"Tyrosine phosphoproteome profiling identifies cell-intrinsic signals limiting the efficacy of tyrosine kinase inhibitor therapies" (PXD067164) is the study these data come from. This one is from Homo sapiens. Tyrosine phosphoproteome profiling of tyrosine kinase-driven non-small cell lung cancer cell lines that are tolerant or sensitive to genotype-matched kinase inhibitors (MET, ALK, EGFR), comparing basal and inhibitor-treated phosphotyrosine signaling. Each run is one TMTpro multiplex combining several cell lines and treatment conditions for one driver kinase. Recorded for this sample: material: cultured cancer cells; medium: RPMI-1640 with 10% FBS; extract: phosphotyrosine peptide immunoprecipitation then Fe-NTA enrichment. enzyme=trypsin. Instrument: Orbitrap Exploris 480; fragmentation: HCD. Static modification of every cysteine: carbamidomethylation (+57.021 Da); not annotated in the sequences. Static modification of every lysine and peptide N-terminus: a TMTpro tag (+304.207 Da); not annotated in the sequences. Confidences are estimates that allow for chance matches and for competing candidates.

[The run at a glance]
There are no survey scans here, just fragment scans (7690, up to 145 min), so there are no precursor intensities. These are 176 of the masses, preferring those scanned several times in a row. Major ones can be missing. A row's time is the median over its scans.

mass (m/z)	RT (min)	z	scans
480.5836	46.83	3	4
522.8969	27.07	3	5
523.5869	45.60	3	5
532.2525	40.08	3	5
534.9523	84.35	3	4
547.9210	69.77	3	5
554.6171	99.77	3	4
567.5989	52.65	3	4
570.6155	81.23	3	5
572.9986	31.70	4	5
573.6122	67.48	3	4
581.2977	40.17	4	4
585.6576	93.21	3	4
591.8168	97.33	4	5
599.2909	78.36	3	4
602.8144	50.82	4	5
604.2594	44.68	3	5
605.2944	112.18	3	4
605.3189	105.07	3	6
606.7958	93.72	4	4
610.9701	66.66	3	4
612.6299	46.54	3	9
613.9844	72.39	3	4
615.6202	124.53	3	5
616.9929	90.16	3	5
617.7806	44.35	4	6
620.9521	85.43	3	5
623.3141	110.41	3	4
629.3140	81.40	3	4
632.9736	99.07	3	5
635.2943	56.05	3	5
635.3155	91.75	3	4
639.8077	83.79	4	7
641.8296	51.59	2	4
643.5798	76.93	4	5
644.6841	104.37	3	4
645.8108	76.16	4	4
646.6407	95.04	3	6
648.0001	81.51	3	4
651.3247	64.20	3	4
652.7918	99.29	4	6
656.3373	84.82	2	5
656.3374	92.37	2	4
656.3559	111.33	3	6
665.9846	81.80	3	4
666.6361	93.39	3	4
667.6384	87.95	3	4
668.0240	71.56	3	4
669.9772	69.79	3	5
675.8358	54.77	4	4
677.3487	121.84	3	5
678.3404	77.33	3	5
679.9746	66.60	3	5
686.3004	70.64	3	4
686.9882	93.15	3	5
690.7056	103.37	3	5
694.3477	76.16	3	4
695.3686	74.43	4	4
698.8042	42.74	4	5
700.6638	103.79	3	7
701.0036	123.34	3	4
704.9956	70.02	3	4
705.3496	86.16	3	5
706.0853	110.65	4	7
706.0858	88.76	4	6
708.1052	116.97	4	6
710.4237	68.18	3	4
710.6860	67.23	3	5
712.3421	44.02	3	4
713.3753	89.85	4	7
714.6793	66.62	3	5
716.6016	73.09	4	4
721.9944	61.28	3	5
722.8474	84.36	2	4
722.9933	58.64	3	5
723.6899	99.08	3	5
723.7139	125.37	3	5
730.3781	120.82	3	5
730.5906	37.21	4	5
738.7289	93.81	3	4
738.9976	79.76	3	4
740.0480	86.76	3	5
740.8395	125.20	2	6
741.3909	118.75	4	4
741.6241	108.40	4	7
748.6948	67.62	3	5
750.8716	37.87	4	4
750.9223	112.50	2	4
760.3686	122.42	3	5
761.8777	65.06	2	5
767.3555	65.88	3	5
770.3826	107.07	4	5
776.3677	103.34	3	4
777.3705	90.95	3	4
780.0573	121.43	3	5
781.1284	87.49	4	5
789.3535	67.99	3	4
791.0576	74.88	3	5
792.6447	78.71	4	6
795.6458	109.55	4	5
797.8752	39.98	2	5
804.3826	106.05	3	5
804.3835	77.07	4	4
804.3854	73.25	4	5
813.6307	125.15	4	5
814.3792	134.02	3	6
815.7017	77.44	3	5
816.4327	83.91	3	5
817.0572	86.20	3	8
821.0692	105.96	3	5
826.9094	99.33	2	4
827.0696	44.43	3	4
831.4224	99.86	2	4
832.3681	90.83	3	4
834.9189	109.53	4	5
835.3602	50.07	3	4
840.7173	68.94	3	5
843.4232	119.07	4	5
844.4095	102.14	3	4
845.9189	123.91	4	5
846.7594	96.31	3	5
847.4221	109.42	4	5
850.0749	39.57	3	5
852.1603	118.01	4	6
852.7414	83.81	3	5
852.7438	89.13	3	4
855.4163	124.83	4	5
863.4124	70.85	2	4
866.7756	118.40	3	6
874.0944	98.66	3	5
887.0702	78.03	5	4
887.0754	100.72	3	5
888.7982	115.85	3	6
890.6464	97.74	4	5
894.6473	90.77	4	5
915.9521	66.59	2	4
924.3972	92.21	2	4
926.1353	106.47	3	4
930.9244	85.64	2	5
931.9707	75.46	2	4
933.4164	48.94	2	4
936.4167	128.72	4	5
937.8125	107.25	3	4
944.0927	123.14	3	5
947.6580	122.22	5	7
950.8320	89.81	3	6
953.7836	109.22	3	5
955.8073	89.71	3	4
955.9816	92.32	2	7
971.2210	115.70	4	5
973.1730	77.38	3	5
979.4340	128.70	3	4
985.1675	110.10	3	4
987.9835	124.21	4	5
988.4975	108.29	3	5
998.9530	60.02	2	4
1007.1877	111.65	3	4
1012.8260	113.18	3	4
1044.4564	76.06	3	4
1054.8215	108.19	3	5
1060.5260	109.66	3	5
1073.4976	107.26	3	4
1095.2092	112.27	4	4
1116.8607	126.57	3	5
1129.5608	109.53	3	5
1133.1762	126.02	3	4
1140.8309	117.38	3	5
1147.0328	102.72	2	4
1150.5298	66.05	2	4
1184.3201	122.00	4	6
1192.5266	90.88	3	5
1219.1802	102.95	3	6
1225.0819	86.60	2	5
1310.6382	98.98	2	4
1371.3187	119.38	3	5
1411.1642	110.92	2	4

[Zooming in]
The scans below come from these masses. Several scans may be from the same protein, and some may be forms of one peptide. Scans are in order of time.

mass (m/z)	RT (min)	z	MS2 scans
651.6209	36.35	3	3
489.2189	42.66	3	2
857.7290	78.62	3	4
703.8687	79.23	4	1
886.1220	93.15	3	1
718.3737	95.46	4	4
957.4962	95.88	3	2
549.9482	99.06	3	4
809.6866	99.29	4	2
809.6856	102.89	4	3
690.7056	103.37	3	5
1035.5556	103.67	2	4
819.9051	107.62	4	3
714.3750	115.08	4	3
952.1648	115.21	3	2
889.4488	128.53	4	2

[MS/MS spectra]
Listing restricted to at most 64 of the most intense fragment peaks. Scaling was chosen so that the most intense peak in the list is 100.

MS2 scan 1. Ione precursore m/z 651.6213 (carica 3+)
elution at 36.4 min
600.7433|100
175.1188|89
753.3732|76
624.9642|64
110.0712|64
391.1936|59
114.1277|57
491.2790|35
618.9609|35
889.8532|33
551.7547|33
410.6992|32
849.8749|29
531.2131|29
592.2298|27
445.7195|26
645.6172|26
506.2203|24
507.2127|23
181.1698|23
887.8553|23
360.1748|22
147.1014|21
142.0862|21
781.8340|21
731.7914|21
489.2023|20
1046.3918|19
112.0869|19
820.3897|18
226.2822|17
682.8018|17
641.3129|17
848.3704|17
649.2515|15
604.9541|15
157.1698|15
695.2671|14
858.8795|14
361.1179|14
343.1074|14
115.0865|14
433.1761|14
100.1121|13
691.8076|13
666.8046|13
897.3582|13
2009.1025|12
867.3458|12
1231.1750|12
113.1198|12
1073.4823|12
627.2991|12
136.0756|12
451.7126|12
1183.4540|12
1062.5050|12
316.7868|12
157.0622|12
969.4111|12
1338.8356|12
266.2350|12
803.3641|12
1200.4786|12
Peptide call: ADFDHY[Phospho]TGRDSER (0.99)
From: Pleckstrin homology-like domain family B member 2 (PHLDB2, Q86SQ0)
Assignments: y1 = 175.1188 | y3 = 391.1936 | y4 = 506.2203 | y6++ = 360.1748 | y7 = 820.3897 | y7++ = 410.6992 | y9 = 1200.4786 | y9++ = 600.7433 | y11++ = 731.7914 | b2 = 491.2790 | b4 = 753.3732 | b5++ = 445.7195 | b10++ = 781.8340 | y7-NH3 = 803.3641 | y8-NH3 = 1046.3918 | y9-NH3 = 1183.4540 | y9-NH3++ = 592.2298 | y10-H2O++ = 649.2515 | precursor-H3PO4+++ = 618.9609 | precursor-H2O+++ = 645.6172 | immonium H = 110.0712 | immonium R-NH3 = 112.0869 | immonium Y = 136.0756

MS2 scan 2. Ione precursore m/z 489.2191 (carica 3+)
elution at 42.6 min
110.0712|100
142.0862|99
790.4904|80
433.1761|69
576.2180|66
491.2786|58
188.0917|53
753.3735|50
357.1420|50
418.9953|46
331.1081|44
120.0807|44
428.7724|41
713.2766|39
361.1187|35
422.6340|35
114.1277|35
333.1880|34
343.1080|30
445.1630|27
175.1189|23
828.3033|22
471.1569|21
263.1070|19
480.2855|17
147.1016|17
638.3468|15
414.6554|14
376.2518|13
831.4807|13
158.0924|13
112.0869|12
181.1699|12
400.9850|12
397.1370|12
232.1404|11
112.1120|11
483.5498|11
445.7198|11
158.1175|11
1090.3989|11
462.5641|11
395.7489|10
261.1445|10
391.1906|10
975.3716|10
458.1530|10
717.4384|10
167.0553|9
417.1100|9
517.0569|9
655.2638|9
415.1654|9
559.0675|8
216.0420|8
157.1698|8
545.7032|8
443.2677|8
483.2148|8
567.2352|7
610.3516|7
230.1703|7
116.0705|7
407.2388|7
Compared with scan 1, the neutral mass is about 487.21 Da lighter. Shared peaks include that scan's b2, b4, b5++ and y1. Shifted by that mass, divided by the ion's charge: scan 1's y7 to 333.1880 (y3 here), y9 to 713.2766 (y5 here), y9++ to 357.1420 (y5++ here).
Peptide call: ADFDHY[Phospho]TGR (0.99)
From: Pleckstrin homology-like domain family B member 2 (PHLDB2, Q86SQ0)
Assignments: y1 = 175.1189 | y2 = 232.1404 | y3 = 333.1880 | y4 = 576.2180 | y5 = 713.2766 | y5++ = 357.1420 | y6 = 828.3033 | y6++ = 414.6554 | y7 = 975.3716 | y8 = 1090.3989 | y8++ = 545.7032 | b1 = 376.2518 | b2 = 491.2786 | b3 = 638.3468 | b4 = 753.3735 | b5++ = 445.7198 | b6++ = 567.2352 | y1-NH3 = 158.0924 | a3 = 610.3516 | precursor-H2O+++ = 483.2148 | immonium H = 110.0712 | immonium R-NH3 = 112.0869 | immonium F = 120.0807 | immonium Y(ph) = 216.0420 | precursor-H2O+++ 13C = 483.5498

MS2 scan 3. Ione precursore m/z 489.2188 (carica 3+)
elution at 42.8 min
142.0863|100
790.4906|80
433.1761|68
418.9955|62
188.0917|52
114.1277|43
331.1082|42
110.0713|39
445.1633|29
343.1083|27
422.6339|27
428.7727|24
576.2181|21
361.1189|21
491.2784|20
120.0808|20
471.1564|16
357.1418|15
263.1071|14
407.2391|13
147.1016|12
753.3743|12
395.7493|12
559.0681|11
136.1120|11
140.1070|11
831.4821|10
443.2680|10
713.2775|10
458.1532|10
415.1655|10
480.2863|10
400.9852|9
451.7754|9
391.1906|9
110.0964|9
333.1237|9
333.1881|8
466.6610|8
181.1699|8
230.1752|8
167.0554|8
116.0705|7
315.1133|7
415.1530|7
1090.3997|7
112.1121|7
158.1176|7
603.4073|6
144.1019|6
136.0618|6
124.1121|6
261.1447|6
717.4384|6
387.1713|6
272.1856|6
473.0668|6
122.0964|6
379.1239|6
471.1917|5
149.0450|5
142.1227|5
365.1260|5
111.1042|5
The same precursor as scan 2 and at about the same time. Recurring here: that scan's b2, b4, y3, y4, y5, y5++ and y8.
Peptide call: ADFDHY[Phospho]TGR (0.90)
From: Pleckstrin homology-like domain family B member 2 (PHLDB2, Q86SQ0)
Assignments: y3 = 333.1881 | y4 = 576.2181 | y5 = 713.2775 | y5++ = 357.1418 | y8 = 1090.3997 | b2 = 491.2784 | b4 = 753.3743 | immonium H = 110.0713 | immonium F = 120.0808

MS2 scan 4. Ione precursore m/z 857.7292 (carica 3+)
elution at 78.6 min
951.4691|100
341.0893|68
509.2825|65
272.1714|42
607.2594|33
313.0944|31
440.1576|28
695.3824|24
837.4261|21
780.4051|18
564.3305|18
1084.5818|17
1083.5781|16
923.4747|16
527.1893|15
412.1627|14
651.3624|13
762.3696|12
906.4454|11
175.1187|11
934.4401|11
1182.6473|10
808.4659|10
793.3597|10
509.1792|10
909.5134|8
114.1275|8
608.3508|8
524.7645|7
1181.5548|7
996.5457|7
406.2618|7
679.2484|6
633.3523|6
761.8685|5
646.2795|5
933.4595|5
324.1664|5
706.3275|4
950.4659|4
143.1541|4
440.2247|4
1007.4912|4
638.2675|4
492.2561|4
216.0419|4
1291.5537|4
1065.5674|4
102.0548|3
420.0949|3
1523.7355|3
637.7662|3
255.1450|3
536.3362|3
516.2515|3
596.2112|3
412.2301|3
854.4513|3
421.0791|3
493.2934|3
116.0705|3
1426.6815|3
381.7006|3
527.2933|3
Peptide call: TSASEGNPY[Phospho]VSSTLSVPAS[Phospho]PR (0.99)
From: Pleckstrin homology-like domain family B member 2 (PHLDB2, Q86SQ0)
Assignments: y1 = 175.1187 | y2 = 272.1714 | y5 = 607.2594 | y6 = 706.3275 | y7 = 793.3597 | y8 = 906.4454 | y9 = 1007.4912 | y11 = 1181.5548 | b1 = 406.2618 | b2 = 493.2934 | b3 = 564.3305 | b4 = 651.3624 | b5 = 780.4051 | b6 = 837.4261 | b7 = 951.4691 | b9 = 1291.5537 | y2-NH3 = 255.1450 | y4-H3PO4 = 412.2301 | y5-H3PO4 = 509.2825 | y6-H3PO4 = 608.3508 | y7-H3PO4 = 695.3824 | y8-H3PO4 = 808.4659 | y9-H3PO4 = 909.5134 | y10-H3PO4 = 996.5457 | y11-H3PO4 = 1083.5781 | y12-H3PO4 = 1182.6473 | y14-H3PO4++ = 761.8685 | b4-H2O = 633.3523 | b7-H2O = 933.4595 | b7-NH3 = 934.4401 | a3 = 536.3362 | a7 = 923.4747 | PY[Phospho]-CO internal = 313.0944 | PY[Phospho] internal = 341.0893 | PY[Phospho]V internal = 440.1576 | PY[Phospho]VS internal = 527.1893 | immonium E = 102.0548 | immonium Y(ph) = 216.0419 | y11-H3PO4 13C = 1084.5818

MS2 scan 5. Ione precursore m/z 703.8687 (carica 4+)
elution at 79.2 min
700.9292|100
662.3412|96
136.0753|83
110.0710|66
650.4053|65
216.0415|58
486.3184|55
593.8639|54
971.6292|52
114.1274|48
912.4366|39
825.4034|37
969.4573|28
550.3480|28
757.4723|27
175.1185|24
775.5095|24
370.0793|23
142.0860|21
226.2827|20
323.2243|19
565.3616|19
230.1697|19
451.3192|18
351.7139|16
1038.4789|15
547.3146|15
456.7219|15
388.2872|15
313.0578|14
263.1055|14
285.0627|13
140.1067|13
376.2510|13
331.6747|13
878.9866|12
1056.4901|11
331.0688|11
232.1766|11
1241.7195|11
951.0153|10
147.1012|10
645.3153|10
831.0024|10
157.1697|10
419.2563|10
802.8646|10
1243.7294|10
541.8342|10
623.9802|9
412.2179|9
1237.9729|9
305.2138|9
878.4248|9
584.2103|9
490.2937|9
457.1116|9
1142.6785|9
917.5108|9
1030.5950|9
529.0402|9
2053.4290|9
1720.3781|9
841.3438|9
Peptide call: ANGDYSGSY[Phospho]LTLSQPVPAKR (0.99)
From: Pleckstrin homology-like domain family B member 2 (PHLDB2, Q86SQ0)
Assignments: y1 = 175.1185 | y4 = 775.5095 | y6 = 971.6292 | y6++ = 486.3184 | y7++ = 550.3480 | y8++ = 593.8639 | y9++ = 650.4053 | y10++ = 700.9292 | y11++ = 757.4723 | y12++ = 878.9866 | y14++ = 951.0153 | b1 = 376.2510 | b2 = 490.2937 | b3 = 547.3146 | b4 = 662.3412 | b5 = 825.4034 | b6 = 912.4366 | b7 = 969.4573 | b8 = 1056.4901 | y7-NH3++ = 541.8342 | b4-NH3 = 645.3153 | b8-H2O = 1038.4789 | SY[Phospho]-H2O internal = 313.0578 | SY[Phospho] internal = 331.0688 | SQPV internal = 412.2179 | immonium Y = 136.0753 | immonium Y(ph) = 216.0415 | tag ion = 305.2138

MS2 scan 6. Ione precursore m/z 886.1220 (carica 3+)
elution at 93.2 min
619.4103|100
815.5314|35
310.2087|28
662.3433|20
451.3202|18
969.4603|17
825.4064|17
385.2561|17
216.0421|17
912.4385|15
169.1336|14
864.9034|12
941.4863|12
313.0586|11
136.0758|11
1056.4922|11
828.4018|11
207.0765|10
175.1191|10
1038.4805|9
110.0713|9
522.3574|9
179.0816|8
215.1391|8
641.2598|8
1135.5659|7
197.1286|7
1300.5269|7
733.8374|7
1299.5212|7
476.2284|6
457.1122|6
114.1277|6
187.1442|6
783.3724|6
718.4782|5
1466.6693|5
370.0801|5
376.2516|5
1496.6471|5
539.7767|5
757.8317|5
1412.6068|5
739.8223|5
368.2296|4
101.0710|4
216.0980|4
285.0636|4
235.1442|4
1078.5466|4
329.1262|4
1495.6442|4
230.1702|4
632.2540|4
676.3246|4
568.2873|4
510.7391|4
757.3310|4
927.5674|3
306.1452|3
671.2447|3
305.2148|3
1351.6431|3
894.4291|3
Compared with scan 5, the neutral mass is about 156.10 Da lighter. The peaks in common include scan 5's b1, b4, b5, b6, b7 and b8. Shifted by that mass: that scan's y4 to 619.4103 (y3 here), y6 to 815.5314 (y5 here).
Peptide call: ANGDYSGSY[Phospho]LTLSQPVPAK (0.99)
From: Pleckstrin homology-like domain family B member 2 (PHLDB2, Q86SQ0)
Assignments: y1 = 451.3202 | y2 = 522.3574 | y3 = 619.4103 | y3++ = 310.2087 | y4 = 718.4782 | y5 = 815.5314 | b1 = 376.2516 | b4 = 662.3433 | b5 = 825.4064 | b6 = 912.4385 | b7 = 969.4603 | b8 = 1056.4922 | b9 = 1299.5212 | b10 = 1412.6068 | b6-H2O = 894.4291 | b8-H2O = 1038.4805 | b11-H2O = 1495.6442 | PV-CO internal = 169.1336 | LT-CO internal = 187.1442 | PV internal = 197.1286 | LT internal = 215.1391 | SQ internal = 216.0980 | immonium Q = 101.0710 | immonium Y = 136.0758 | immonium Y(ph) = 216.0421 | tag ion = 305.2148 | b9 13C = 1300.5269 | b11-H2O 13C = 1496.6471

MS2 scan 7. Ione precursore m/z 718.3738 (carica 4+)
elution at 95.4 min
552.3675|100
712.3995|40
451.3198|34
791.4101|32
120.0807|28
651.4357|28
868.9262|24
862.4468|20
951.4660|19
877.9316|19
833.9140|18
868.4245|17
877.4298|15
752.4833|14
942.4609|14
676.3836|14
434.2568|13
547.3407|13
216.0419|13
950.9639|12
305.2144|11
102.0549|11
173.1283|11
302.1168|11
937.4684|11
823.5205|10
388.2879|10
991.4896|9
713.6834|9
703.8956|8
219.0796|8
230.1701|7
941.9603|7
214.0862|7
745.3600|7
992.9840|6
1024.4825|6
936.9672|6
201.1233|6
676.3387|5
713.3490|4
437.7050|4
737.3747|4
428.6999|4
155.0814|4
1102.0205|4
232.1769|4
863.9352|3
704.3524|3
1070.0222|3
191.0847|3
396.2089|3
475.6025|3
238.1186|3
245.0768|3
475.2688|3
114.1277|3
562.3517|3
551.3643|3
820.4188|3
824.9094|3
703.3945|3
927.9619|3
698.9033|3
Peptide call: EIEDAEKY[Phospho]SFM[Oxidation]ATVTK (0.99)
From: S-adenosylhomocysteine hydrolase-like protein 1 (AHCYL1, O43865)
Assignments: y1 = 451.3198 | y2 = 552.3675 | y3 = 651.4357 | y4 = 752.4833 | y5 = 823.5205 | b1 = 434.2568 | b2 = 547.3407 | b3 = 676.3836 | b4 = 791.4101 | b5 = 862.4468 | b6 = 991.4896 | b7++ = 712.3995 | b8++ = 833.9140 | b9++ = 877.4298 | b10++ = 950.9639 | b11++ = 1024.4825 | b7-H2O++ = 703.3945 | b8-H2O++ = 824.9094 | b9-H2O++ = 868.4245 | b10-H2O++ = 941.9603 | b13-NH3++ = 1102.0205 | TV-CO internal = 173.1283 | M[Oxidation]A-CO internal = 191.0847 | TV internal = 201.1233 | M[Oxidation]A internal = 219.0796 | ED internal = 245.0768 | EK internal = 562.3517 | KY[Phospho] internal = 676.3387 | immonium E = 102.0549 | immonium F = 120.0807 | immonium Y(ph) = 216.0419 | tag ion = 305.2144 | b9-H2O++ 13C = 868.9262 | b9++ 13C = 877.9316 | b10-H2O++ 13C = 942.4609 | b10++ 13C = 951.4660

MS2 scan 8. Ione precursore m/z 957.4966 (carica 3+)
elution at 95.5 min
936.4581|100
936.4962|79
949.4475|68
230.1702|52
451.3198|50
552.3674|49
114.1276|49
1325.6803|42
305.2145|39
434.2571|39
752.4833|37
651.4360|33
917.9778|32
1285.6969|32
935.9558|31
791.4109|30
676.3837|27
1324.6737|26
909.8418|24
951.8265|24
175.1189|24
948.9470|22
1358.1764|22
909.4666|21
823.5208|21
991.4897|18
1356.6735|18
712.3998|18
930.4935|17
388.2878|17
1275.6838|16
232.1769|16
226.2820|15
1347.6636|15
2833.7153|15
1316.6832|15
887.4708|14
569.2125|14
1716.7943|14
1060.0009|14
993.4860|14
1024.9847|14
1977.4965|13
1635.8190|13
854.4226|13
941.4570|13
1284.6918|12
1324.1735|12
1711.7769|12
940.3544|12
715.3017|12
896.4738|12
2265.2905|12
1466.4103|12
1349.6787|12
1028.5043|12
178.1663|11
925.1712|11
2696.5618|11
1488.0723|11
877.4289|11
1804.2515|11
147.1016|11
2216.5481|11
The same neutral mass as scan 7, in a different charge state and at about the same time. Recurring here: scan 7's b6, b7++, b9++, y1, y2, y3, y4 and y5.
Peptide call: EIEDAEKY[Phospho]SFM[Oxidation]ATVTK (0.95)
From: S-adenosylhomocysteine hydrolase-like protein 1 (AHCYL1, O43865)
Assignments: y1 = 451.3198 | y2 = 552.3674 | y3 = 651.4360 | y4 = 752.4833 | y5 = 823.5208 | b1 = 434.2571 | b3 = 676.3837 | b4 = 791.4109 | b6 = 991.4897 | b7++ = 712.3998 | b9++ = 877.4289 | b12++ = 1060.0009 | precursor-NH3+++ = 951.8265 | tag ion = 305.2145

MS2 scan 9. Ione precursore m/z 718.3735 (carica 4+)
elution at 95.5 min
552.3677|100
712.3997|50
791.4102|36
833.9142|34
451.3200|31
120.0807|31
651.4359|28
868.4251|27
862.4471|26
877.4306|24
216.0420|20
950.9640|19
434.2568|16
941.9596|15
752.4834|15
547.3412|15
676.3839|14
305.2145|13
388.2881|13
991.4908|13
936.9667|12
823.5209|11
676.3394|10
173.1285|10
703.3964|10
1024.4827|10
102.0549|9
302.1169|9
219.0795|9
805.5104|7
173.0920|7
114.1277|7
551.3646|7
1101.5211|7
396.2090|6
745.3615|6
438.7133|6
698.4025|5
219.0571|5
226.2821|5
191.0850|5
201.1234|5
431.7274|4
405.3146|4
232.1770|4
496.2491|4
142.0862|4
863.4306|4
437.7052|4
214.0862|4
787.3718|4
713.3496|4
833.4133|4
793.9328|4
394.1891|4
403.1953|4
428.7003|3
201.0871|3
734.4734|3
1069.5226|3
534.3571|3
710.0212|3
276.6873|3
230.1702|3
The same precursor as scan 7 and at about the same time. The peaks in common include that scan's b9++, b10++, b11++, y1, y2, y3, y4 and y5.
Peptide call: EIEDAEKY[Phospho]SFM[Oxidation]ATVTK (0.95)
From: S-adenosylhomocysteine hydrolase-like protein 1 (AHCYL1, O43865)
Assignments: y1 = 451.3200 | y2 = 552.3677 | y2++ = 276.6873 | y3 = 651.4359 | y4 = 752.4834 | y5 = 823.5209 | b1 = 434.2568 | b2 = 547.3412 | b3 = 676.3839 | b4 = 791.4102 | b5 = 862.4471 | b6 = 991.4908 | b7++ = 712.3997 | b8++ = 833.9142 | b9++ = 877.4306 | b10++ = 950.9640 | b11++ = 1024.4827 | y2-H2O = 534.3571 | y4-H2O = 734.4734 | y5-H2O = 805.5104 | b7-H2O++ = 703.3964 | b9-H2O++ = 868.4251 | b10-H2O++ = 941.9596 | b13-H2O++ = 1101.5211 | AT internal = 173.0920 | TV-CO internal = 173.1285 | M[Oxidation]A-CO internal = 191.0850 | AE internal = 201.0871 | TV internal = 201.1234 | M[Oxidation]A internal = 219.0795 | KY[Phospho] internal = 676.3394 | immonium E = 102.0549 | immonium F = 120.0807 | immonium Y(ph) = 216.0420 | tag ion = 305.2145

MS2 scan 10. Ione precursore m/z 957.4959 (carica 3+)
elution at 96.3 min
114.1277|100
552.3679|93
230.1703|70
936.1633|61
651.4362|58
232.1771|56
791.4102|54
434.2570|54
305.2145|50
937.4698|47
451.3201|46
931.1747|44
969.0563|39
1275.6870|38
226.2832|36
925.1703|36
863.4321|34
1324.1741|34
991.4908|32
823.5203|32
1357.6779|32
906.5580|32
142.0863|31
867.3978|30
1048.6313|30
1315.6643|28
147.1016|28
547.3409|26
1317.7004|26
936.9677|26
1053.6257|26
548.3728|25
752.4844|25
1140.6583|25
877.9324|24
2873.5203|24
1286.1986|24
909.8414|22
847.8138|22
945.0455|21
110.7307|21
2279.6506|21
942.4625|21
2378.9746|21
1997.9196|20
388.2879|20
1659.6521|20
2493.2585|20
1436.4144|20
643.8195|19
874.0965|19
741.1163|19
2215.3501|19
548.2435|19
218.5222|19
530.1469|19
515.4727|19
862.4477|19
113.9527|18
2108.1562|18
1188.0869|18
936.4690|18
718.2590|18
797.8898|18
Same neutral mass as scan 7, in a different charge state. Recurring here: that scan's b4, b5, b6, y1, y2, y3, y4 and y5.
Peptide call: EIEDAEKY[Phospho]SFM[Oxidation]ATVTK (0.85); alternatively EIEDAEKYS[Phospho]FM[Oxidation]ATVTK (0.15)
From: S-adenosylhomocysteine hydrolase-like protein 1 (AHCYL1, O43865)
Assignments (best match): y1 = 451.3201 | y2 = 552.3679 | y3 = 651.4362 | y4 = 752.4844 | y5 = 823.5203 | b1 = 434.2570 | b2 = 547.3409 | b4 = 791.4102 | b5 = 862.4477 | b6 = 991.4908 | y6-CH4SO = 906.5580 | y7-CH4SO = 1053.6257 | y8-CH4SO = 1140.6583 | precursor-CH4SO+++ = 936.1633 | tag ion = 305.2145

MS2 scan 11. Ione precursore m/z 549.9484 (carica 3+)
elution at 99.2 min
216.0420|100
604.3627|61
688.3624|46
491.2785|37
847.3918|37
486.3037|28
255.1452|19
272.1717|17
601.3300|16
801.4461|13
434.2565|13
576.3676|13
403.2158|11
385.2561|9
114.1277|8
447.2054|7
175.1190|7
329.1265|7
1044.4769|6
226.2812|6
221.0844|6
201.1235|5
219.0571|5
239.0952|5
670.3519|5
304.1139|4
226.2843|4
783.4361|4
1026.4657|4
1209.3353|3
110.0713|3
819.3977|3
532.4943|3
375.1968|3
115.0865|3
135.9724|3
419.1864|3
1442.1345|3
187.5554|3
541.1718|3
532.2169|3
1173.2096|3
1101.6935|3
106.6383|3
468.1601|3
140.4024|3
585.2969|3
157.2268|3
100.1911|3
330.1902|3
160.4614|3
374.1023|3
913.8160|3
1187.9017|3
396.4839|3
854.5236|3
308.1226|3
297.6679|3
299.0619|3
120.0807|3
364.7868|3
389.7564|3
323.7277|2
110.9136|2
Peptide call: EGLY[Phospho]LSDTLPR (0.99)
From: Pleckstrin homology-like domain family B member 2 (PHLDB2, Q86SQ0)
Assignments: y1 = 175.1190 | y2 = 272.1717 | y3 = 385.2561 | y4 = 486.3037 | y5 = 601.3300 | y6 = 688.3624 | y7 = 801.4461 | y8 = 1044.4769 | b1 = 434.2565 | b2 = 491.2785 | b3 = 604.3627 | b4 = 847.3918 | y2-NH3 = 255.1452 | y6-H2O = 670.3519 | y7-H2O = 783.4361 | y8-H2O = 1026.4657 | a3 = 576.3676 | a4 = 819.3977 | LS internal = 201.1235 | SDT internal = 304.1139 | immonium Y(ph) = 216.0420

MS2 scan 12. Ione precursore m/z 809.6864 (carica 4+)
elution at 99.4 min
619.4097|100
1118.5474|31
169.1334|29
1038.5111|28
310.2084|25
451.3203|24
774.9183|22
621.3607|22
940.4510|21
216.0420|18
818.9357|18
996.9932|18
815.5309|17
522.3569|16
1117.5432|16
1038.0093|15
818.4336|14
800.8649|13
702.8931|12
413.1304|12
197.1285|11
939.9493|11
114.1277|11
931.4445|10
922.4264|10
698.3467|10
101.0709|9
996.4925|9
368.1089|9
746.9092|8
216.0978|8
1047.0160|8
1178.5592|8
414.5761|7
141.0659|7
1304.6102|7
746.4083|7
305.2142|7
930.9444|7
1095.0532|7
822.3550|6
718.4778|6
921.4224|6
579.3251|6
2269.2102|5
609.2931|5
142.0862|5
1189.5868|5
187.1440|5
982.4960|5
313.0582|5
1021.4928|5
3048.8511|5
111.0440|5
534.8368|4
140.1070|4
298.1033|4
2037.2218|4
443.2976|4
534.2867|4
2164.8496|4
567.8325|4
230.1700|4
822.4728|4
Against scan 6, the neutral mass is about 579.37 Da heavier. Recurring here: that scan's y1, y2, y3, y3++, y4 and y5.
Peptide call: FKANGDYSGSY[Phospho]LTLSQPVPAK (0.99)
From: Pleckstrin homology-like domain family B member 2 (PHLDB2, Q86SQ0)
Assignments: y1 = 451.3203 | y2 = 522.3569 | y3 = 619.4097 | y3++ = 310.2084 | y4 = 718.4778 | y5 = 815.5309 | b6++ = 621.3607 | b7++ = 702.8931 | b8++ = 746.4083 | b9++ = 774.9183 | b10++ = 818.4336 | b11++ = 939.9493 | b12++ = 996.4925 | b13++ = 1047.0160 | b11-H2O++ = 930.9444 | b11-NH3++ = 931.4445 | b13-H2O++ = 1038.0093 | b13-NH3++ = 1038.5111 | b14-NH3++ = 1095.0532 | PV-CO internal = 169.1334 | PV internal = 197.1285 | SQ internal = 216.0978 | immonium Q = 101.0709 | immonium Y(ph) = 216.0420 | tag ion = 305.2142 | b8++ 13C = 746.9092 | b10++ 13C = 818.9357 | b11++ 13C = 940.4510 | b12++ 13C = 996.9932

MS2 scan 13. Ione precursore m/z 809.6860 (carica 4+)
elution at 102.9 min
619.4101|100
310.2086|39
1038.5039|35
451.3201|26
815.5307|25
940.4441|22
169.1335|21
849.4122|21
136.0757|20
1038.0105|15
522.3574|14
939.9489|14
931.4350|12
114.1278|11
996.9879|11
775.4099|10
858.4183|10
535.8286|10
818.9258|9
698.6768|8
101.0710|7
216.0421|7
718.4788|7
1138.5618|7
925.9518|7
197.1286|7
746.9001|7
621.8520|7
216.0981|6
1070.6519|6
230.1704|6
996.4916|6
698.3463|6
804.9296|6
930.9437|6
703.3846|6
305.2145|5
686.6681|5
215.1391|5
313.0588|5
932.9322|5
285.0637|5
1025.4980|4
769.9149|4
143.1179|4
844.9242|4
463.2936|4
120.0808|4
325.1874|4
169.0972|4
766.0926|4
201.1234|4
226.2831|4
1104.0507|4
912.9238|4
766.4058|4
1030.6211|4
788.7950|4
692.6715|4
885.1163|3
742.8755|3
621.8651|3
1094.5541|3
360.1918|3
The same precursor as scan 12, but 3 min later. A modification may sit on another residue here, which would move the fragments between the two sites. Shared peaks include scan 12's b11++, b12++, y1, y2, y3, y3++, y4 and y5.
Peptide call: FKANGDY[Phospho]SGSYLTLSQPVPAK (0.98)
From: Pleckstrin homology-like domain family B member 2 (PHLDB2, Q86SQ0)
Assignments: y1 = 451.3201 | y2 = 522.3574 | y3 = 619.4101 | y3++ = 310.2086 | y4 = 718.4788 | y5 = 815.5307 | y7 = 1030.6211 | b7++ = 742.8755 | b10++ = 858.4183 | b11++ = 939.9489 | b12++ = 996.4916 | b10-H2O++ = 849.4122 | b11-H2O++ = 930.9437 | b11-NH3++ = 931.4350 | b13-H2O++ = 1038.0105 | b13-NH3++ = 1038.5039 | b14-H2O++ = 1094.5541 | b15-NH3++ = 1138.5618 | PA internal = 169.0972 | PV-CO internal = 169.1335 | PV internal = 197.1286 | LS internal = 201.1234 | LT internal = 215.1391 | SQ internal = 216.0981 | QPV internal = 325.1874 | immonium Q = 101.0710 | immonium F = 120.0808 | immonium Y = 136.0757 | immonium Y(ph) = 216.0421 | tag ion = 305.2145 | b11++ 13C = 940.4441 | b12++ 13C = 996.9879

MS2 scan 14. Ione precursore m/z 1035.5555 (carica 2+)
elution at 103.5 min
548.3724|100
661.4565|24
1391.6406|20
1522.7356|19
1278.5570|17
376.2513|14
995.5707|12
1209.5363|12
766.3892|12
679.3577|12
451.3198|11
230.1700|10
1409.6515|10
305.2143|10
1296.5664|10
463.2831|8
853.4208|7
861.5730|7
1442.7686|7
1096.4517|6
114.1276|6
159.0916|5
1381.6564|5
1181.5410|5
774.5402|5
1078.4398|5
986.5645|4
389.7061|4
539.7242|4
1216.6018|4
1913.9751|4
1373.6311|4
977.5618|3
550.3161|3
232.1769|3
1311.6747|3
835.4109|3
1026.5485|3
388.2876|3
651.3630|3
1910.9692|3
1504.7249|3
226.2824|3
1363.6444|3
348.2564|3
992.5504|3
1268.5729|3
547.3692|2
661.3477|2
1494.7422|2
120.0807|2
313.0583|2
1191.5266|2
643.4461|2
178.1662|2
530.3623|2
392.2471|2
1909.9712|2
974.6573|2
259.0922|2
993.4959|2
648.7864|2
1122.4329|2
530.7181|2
Peptide call: ASSESSY[Phospho]LSILPK (0.99)
From: Pleckstrin homology-like domain family B member 2 (PHLDB2, Q86SQ0)
Assignments: y1 = 451.3198 | y2 = 548.3724 | y3 = 661.4565 | y4 = 774.5402 | y5 = 861.5730 | y6 = 974.6573 | b1 = 376.2513 | b2 = 463.2831 | b3 = 550.3161 | b4 = 679.3577 | b5 = 766.3892 | b6 = 853.4208 | b7 = 1096.4517 | b8 = 1209.5363 | b9 = 1296.5664 | b10 = 1409.6515 | b11 = 1522.7356 | y2-H2O = 530.3623 | y3-H2O = 643.4461 | b4-H2O = 661.3477 | b6-H2O = 835.4109 | b7-H2O = 1078.4398 | b8-H2O = 1191.5266 | b9-H2O = 1278.5570 | b10-H2O = 1391.6406 | b11-H2O = 1504.7249 | a1 = 348.2564 | a4 = 651.3630 | a8 = 1181.5410 | a9 = 1268.5729 | a10 = 1381.6564 | a11 = 1494.7422 | precursor-H3PO4++ = 986.5645 | precursor-H2O++ = 1026.5485 | tag ion = 305.2143

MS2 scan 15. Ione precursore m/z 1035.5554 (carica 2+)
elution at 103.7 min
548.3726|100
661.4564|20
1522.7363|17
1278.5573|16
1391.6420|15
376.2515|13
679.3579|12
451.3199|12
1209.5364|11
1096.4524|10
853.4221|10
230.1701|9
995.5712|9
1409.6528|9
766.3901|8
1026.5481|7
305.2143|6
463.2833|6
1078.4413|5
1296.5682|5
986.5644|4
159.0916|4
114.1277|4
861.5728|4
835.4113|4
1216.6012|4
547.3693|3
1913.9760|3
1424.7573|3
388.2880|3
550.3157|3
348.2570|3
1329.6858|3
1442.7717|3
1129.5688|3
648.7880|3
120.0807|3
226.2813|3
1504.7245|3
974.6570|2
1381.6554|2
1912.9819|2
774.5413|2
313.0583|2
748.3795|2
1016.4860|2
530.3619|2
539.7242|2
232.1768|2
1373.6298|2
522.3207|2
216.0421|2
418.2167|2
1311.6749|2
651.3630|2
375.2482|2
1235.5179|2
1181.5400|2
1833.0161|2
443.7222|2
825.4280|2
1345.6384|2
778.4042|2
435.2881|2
Same precursor as scan 14 and at about the same time. Shared peaks include scan 14's b10, b11, y1, y2, y3, y4, y5 and y6.
Peptide call: ASSESSY[Phospho]LSILPK (0.99)
From: Pleckstrin homology-like domain family B member 2 (PHLDB2, Q86SQ0)
Assignments: y1 = 451.3199 | y2 = 548.3726 | y3 = 661.4564 | y4 = 774.5413 | y5 = 861.5728 | y6 = 974.6570 | b1 = 376.2515 | b2 = 463.2833 | b3 = 550.3157 | b4 = 679.3579 | b5 = 766.3901 | b6 = 853.4221 | b7 = 1096.4524 | b8 = 1209.5364 | b9 = 1296.5682 | b10 = 1409.6528 | b11 = 1522.7363 | y2-H2O = 530.3619 | b5-H2O = 748.3795 | b6-H2O = 835.4113 | b7-H2O = 1078.4413 | b9-H2O = 1278.5573 | b10-H2O = 1391.6420 | b11-H2O = 1504.7245 | a1 = 348.2570 | a2 = 435.2881 | a3 = 522.3207 | a4 = 651.3630 | a6 = 825.4280 | a8 = 1181.5400 | a10 = 1381.6554 | precursor-H3PO4++ = 986.5644 | precursor-H2O++ = 1026.5481 | immonium Y(ph) = 216.0421 | tag ion = 305.2143

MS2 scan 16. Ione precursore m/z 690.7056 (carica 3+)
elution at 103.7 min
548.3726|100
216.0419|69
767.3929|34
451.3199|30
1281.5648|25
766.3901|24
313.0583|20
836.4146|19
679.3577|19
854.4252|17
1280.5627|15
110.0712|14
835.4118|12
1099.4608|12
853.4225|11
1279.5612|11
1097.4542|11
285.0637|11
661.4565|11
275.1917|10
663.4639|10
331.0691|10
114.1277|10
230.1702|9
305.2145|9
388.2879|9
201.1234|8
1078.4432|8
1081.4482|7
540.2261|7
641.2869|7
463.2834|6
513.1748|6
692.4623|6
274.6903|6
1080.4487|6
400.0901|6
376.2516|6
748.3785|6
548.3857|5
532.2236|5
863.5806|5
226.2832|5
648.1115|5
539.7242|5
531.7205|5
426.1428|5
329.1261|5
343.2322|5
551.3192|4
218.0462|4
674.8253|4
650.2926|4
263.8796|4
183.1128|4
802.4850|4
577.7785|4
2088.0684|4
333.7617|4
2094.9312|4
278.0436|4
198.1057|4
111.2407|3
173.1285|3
The same neutral mass as scan 15, at another charge and at about the same time. Shared peaks include scan 15's b1, b2, b4, b5, b6, y1, y2 and y3.
Peptide call: ASSESSY[Phospho]LSILPK (0.95)
From: Pleckstrin homology-like domain family B member 2 (PHLDB2, Q86SQ0)
Assignments: y1 = 451.3199 | y2 = 548.3726 | y2++ = 274.6903 | y3 = 661.4565 | b1 = 376.2516 | b2 = 463.2834 | b4 = 679.3577 | b5 = 766.3901 | b6 = 853.4225 | b5-H2O = 748.3785 | b6-H2O = 835.4118 | b7-H2O = 1078.4432 | immonium Y(ph) = 216.0419 | tag ion = 305.2145

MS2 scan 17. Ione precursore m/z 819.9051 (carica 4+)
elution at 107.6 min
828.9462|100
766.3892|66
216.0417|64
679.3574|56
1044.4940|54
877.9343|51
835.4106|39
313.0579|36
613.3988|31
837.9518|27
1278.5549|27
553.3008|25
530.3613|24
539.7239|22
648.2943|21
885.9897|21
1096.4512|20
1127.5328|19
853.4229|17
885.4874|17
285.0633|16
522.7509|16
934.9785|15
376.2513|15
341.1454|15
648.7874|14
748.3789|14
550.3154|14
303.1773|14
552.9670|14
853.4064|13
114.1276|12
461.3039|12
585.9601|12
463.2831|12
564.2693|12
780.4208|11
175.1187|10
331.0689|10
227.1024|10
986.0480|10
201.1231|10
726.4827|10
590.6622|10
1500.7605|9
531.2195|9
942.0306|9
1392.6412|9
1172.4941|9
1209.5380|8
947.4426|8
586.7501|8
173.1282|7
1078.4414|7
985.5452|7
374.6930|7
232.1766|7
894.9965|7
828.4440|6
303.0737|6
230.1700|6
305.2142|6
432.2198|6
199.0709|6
Compared with scan 14, the neutral mass is about 1206.49 Da heavier. The peaks in common include scan 14's b1, b2, b3, b4, b5, b6, b7 and b8.
Peptide call: ASSESSY[Phospho]LSILPKT[Phospho]PEGISEEQR (0.99)
From: Pleckstrin homology-like domain family B member 2 (PHLDB2, Q86SQ0)
Assignments: y1 = 175.1187 | y2 = 303.1773 | y3 = 432.2198 | y5 = 648.2943 | y8 = 947.4426 | y9 = 1044.4940 | y9++ = 522.7509 | y12++ = 877.9343 | b1 = 376.2513 | b2 = 463.2831 | b3 = 550.3154 | b4 = 679.3574 | b5 = 766.3892 | b6 = 853.4229 | b7 = 1096.4512 | b8 = 1209.5380 | y10-H3PO4 = 1127.5328 | y10-H3PO4++ = 564.2693 | y11-H3PO4++ = 780.4208 | y12-H3PO4++ = 828.9462 | y13-H3PO4++ = 885.4874 | y14-H3PO4++ = 942.0306 | y15-H3PO4++ = 985.5452 | b5-H2O = 748.3789 | b6-H2O = 835.4106 | b7-H2O = 1078.4414 | b9-H2O = 1278.5549 | LS-CO internal = 173.1282 | LS internal = 201.1231 | PE internal = 227.1024 | SY[Phospho]-CO internal = 303.0737 | SY[Phospho]-H2O internal = 313.0579 | SY[Phospho] internal = 331.0689 | PK internal = 530.3613 | immonium Y(ph) = 216.0417 | tag ion = 305.2142 | y13-H3PO4++ 13C = 885.9897 | y15-H3PO4++ 13C = 986.0480

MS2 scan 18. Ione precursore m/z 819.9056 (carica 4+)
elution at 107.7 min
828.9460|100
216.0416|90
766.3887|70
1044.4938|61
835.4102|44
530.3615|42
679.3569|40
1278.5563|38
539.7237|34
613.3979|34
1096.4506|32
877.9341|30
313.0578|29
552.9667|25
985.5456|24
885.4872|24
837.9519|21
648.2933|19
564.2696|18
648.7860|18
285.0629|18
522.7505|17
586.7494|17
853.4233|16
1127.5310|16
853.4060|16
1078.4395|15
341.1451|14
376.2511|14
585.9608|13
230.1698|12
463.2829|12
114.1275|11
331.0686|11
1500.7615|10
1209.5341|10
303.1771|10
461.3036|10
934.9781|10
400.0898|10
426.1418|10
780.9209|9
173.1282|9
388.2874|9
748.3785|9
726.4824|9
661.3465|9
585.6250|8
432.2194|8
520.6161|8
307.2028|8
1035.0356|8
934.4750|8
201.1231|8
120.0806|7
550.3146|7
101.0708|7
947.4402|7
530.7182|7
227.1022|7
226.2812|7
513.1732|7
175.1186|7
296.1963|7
Same precursor as scan 17 and at about the same time. Shared peaks include scan 17's y1, y2, y3, y5, y8, y9, y9++ and y12++.
Peptide call: ASSESSY[Phospho]LSILPKT[Phospho]PEGISEEQR (0.99)
From: Pleckstrin homology-like domain family B member 2 (PHLDB2, Q86SQ0)
Assignments: y1 = 175.1186 | y2 = 303.1771 | y3 = 432.2194 | y5 = 648.2933 | y8 = 947.4402 | y9 = 1044.4938 | y9++ = 522.7505 | y12++ = 877.9341 | y12+++ = 585.6250 | y13++ = 934.4750 | b1 = 376.2511 | b2 = 463.2829 | b3 = 550.3146 | b4 = 679.3569 | b5 = 766.3887 | b6 = 853.4233 | b7 = 1096.4506 | b8 = 1209.5341 | y10-H3PO4 = 1127.5310 | y10-H3PO4++ = 564.2696 | y12-H3PO4++ = 828.9460 | y13-H3PO4++ = 885.4872 | y15-H3PO4++ = 985.5456 | b4-H2O = 661.3465 | b5-H2O = 748.3785 | b6-H2O = 835.4102 | b7-H2O = 1078.4395 | b9-H2O = 1278.5563 | LS-CO internal = 173.1282 | LS internal = 201.1231 | PE internal = 227.1022 | SY[Phospho]-H2O internal = 313.0578 | SY[Phospho] internal = 331.0686 | PK internal = 530.3615 | immonium Q = 101.0708 | immonium Y(ph) = 216.0416 | y12+++ 13C = 585.9608 | y13++ 13C = 934.9781

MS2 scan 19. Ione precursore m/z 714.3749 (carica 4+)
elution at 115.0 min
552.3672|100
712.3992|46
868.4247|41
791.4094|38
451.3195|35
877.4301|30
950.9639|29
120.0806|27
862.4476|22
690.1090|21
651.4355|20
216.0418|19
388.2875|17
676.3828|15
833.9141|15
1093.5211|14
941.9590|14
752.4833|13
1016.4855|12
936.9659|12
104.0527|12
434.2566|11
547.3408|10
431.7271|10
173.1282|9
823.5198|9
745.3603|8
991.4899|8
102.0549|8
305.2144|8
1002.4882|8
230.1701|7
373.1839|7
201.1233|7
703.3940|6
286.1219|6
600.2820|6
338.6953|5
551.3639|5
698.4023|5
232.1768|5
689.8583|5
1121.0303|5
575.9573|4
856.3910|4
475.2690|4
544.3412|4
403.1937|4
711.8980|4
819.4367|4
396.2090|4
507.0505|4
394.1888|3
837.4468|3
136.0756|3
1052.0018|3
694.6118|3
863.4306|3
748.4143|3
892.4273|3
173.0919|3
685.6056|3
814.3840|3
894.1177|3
Compared with scan 9, the neutral mass is about 15.99 Da lighter. Recurring here: that scan's b8++, b9++, b10++, y1, y2, y3, y4 and y5. Moved by the same mass, divided by the ion's charge: that scan's b11++ to 1016.4855.
Peptide call: EIEDAEKY[Phospho]SFMATVTK (0.99)
From: S-adenosylhomocysteine hydrolase-like protein 1 (AHCYL1, O43865)
Assignments: y1 = 451.3195 | y2 = 552.3672 | y3 = 651.4355 | y4 = 752.4833 | y5 = 823.5198 | b1 = 434.2566 | b2 = 547.3408 | b3 = 676.3828 | b4 = 791.4094 | b5 = 862.4476 | b6 = 991.4899 | b7++ = 712.3992 | b8++ = 833.9141 | b9++ = 877.4301 | b10++ = 950.9639 | b11++ = 1016.4855 | b12++ = 1052.0018 | b7-H2O++ = 703.3940 | b9-H2O++ = 868.4247 | b10-H2O++ = 941.9590 | b13-H2O++ = 1093.5211 | AT internal = 173.0919 | TV-CO internal = 173.1282 | TV internal = 201.1233 | DAEK internal = 748.4143 | immonium E = 102.0549 | immonium M = 104.0527 | immonium F = 120.0806 | immonium Y = 136.0756 | immonium Y(ph) = 216.0418 | tag ion = 305.2144

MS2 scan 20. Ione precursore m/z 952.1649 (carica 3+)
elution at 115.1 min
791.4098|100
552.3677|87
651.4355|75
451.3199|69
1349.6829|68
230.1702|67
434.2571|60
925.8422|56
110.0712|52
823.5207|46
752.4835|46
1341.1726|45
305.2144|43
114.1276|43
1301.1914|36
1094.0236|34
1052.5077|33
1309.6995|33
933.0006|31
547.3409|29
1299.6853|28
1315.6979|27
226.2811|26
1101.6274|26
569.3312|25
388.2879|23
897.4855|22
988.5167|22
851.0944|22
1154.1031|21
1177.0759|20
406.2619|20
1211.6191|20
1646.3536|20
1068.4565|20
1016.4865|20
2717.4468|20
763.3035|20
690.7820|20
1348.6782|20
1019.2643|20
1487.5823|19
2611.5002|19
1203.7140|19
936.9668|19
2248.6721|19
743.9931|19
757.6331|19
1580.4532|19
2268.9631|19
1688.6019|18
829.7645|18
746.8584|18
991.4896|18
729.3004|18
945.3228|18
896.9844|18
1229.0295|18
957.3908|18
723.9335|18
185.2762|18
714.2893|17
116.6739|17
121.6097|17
The same neutral mass as scan 19, in a different charge state and at about the same time. The peaks in common include scan 19's b4, b6, b11++, y1, y2, y3, y4 and y5.
Peptide call: EIEDAEKY[Phospho]SFMATVTK (0.90); alternatively EIEDAEKYS[Phospho]FMATVTK (0.05)
From: S-adenosylhomocysteine hydrolase-like protein 1 (AHCYL1, O43865)
Assignments (best match): y1 = 451.3199 | y2 = 552.3677 | y3 = 651.4355 | y4 = 752.4835 | y5 = 823.5207 | y7 = 1101.6274 | b1 = 434.2571 | b2 = 547.3409 | b4 = 791.4098 | b6 = 991.4896 | b11++ = 1016.4865 | y11-NH3++ = 988.5167 | b13-NH3++ = 1094.0236 | a1 = 406.2619 | tag ion = 305.2144

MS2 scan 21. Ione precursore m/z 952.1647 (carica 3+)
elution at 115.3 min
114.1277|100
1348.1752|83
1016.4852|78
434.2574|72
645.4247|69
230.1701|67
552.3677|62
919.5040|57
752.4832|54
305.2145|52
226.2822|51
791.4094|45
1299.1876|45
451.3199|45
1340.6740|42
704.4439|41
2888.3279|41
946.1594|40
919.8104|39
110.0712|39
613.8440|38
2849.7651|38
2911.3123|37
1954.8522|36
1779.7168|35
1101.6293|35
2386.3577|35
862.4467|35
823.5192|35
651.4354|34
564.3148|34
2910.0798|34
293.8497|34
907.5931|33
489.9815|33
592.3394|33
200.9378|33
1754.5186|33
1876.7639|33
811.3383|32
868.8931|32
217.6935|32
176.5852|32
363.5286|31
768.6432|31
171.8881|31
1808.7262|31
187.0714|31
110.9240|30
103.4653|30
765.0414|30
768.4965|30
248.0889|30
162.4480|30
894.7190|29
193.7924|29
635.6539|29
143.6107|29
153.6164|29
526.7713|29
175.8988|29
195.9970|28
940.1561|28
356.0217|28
Same precursor as scan 20 and at about the same time. The peaks in common include scan 20's b4, b11++, y1, y2, y3, y4, y5 and y7.
Peptide call: EIEDAEKY[Phospho]SFMATVTK (0.95)
From: S-adenosylhomocysteine hydrolase-like protein 1 (AHCYL1, O43865)
Assignments: y1 = 451.3199 | y2 = 552.3677 | y3 = 651.4354 | y4 = 752.4832 | y5 = 823.5192 | y7 = 1101.6293 | b1 = 434.2574 | b4 = 791.4094 | b5 = 862.4467 | b11++ = 1016.4852 | precursor-H3PO4+++ = 919.5040 | precursor-H2O+++ = 946.1594 | tag ion = 305.2145

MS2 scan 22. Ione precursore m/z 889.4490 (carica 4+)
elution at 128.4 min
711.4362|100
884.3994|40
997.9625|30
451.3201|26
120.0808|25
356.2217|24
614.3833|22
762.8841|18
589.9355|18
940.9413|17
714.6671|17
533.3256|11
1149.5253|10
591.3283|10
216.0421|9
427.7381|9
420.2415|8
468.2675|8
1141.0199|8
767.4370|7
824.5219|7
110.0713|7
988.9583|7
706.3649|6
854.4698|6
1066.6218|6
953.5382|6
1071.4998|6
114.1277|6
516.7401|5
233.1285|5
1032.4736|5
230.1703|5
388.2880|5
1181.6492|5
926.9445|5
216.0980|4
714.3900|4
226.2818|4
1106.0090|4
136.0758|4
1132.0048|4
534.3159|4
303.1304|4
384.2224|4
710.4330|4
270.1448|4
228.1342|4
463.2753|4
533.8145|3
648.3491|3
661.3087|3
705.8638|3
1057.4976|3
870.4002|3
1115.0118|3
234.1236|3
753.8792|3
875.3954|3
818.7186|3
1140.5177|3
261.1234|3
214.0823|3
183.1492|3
Peptide call: DLPHSVIDNDNY[Phospho]LNFSSLSSGALPYK (0.99)
From: Pleckstrin homology-like domain family B member 2 (PHLDB2, Q86SQ0)
Assignments: y1 = 451.3201 | y2 = 614.3833 | y3 = 711.4362 | y3++ = 356.2217 | y4 = 824.5219 | b1 = 420.2415 | b2 = 533.3256 | b4 = 767.4370 | b4++ = 384.2224 | b5 = 854.4698 | b5++ = 427.7381 | b6 = 953.5382 | b7 = 1066.6218 | b7++ = 533.8145 | b8 = 1181.6492 | b8++ = 591.3283 | b9++ = 648.3491 | b10++ = 705.8638 | b11++ = 762.8841 | b12++ = 884.3994 | b13++ = 940.9413 | b14++ = 997.9625 | b15++ = 1071.4998 | b16++ = 1115.0118 | b6-H2O++ = 468.2675 | b11-H2O++ = 753.8792 | b12-H2O++ = 875.3954 | b14-H2O++ = 988.9583 | b16-H2O++ = 1106.0090 | b17-H2O++ = 1149.5253 | SGA internal = 216.0980 | LN internal = 228.1342 | PY-CO internal = 233.1285 | PY internal = 261.1234 | SSGA internal = 303.1304 | immonium H = 110.0713 | immonium F = 120.0808 | immonium Y = 136.0758 | immonium Y(ph) = 216.0421 | b7++ 13C = 534.3159

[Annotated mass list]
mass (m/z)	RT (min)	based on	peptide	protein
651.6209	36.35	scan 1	ADFDHY[Phospho]TGRDSER	PHLDB2
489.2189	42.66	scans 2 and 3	ADFDHY[Phospho]TGR	PHLDB2
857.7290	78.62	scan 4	TSASEGNPY[Phospho]VSSTLSVPAS[Phospho]PR	PHLDB2
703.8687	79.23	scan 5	ANGDYSGSY[Phospho]LTLSQPVPAKR	PHLDB2
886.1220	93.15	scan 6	ANGDYSGSY[Phospho]LTLSQPVPAK	PHLDB2
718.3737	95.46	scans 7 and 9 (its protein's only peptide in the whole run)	EIEDAEKY[Phospho]SFM[Oxidation]ATVTK	AHCYL1 (rests on one peptide)
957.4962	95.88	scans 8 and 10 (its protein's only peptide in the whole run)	EIEDAEKY[Phospho]SFM[Oxidation]ATVTK	AHCYL1 (rests on one peptide)
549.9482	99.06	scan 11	EGLY[Phospho]LSDTLPR	PHLDB2
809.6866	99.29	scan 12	FKANGDYSGSY[Phospho]LTLSQPVPAK	PHLDB2
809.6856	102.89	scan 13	FKANGDY[Phospho]SGSYLTLSQPVPAK	PHLDB2
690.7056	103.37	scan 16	ASSESSY[Phospho]LSILPK	PHLDB2
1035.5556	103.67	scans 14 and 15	ASSESSY[Phospho]LSILPK	PHLDB2
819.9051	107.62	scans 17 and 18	ASSESSY[Phospho]LSILPKT[Phospho]PEGISEEQR	PHLDB2
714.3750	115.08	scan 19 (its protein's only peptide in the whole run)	EIEDAEKY[Phospho]SFMATVTK	AHCYL1 (rests on one peptide)
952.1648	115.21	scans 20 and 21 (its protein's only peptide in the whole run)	EIEDAEKY[Phospho]SFMATVTK	AHCYL1 (rests on one peptide)
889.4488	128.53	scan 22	DLPHSVIDNDNY[Phospho]LNFSSLSSGALPYK	PHLDB2

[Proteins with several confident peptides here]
- Scans 1, 2, 3, 4, 5, 6, 11, 12, 13, 14, 15, 16, 17, 18 and 22: 10 peptides of Pleckstrin homology-like domain family B member 2 (PHLDB2, Q86SQ0). These scans cover residues 49-70, 126-138, 290-336, 561-583 and 891-901 of its 1253 residues.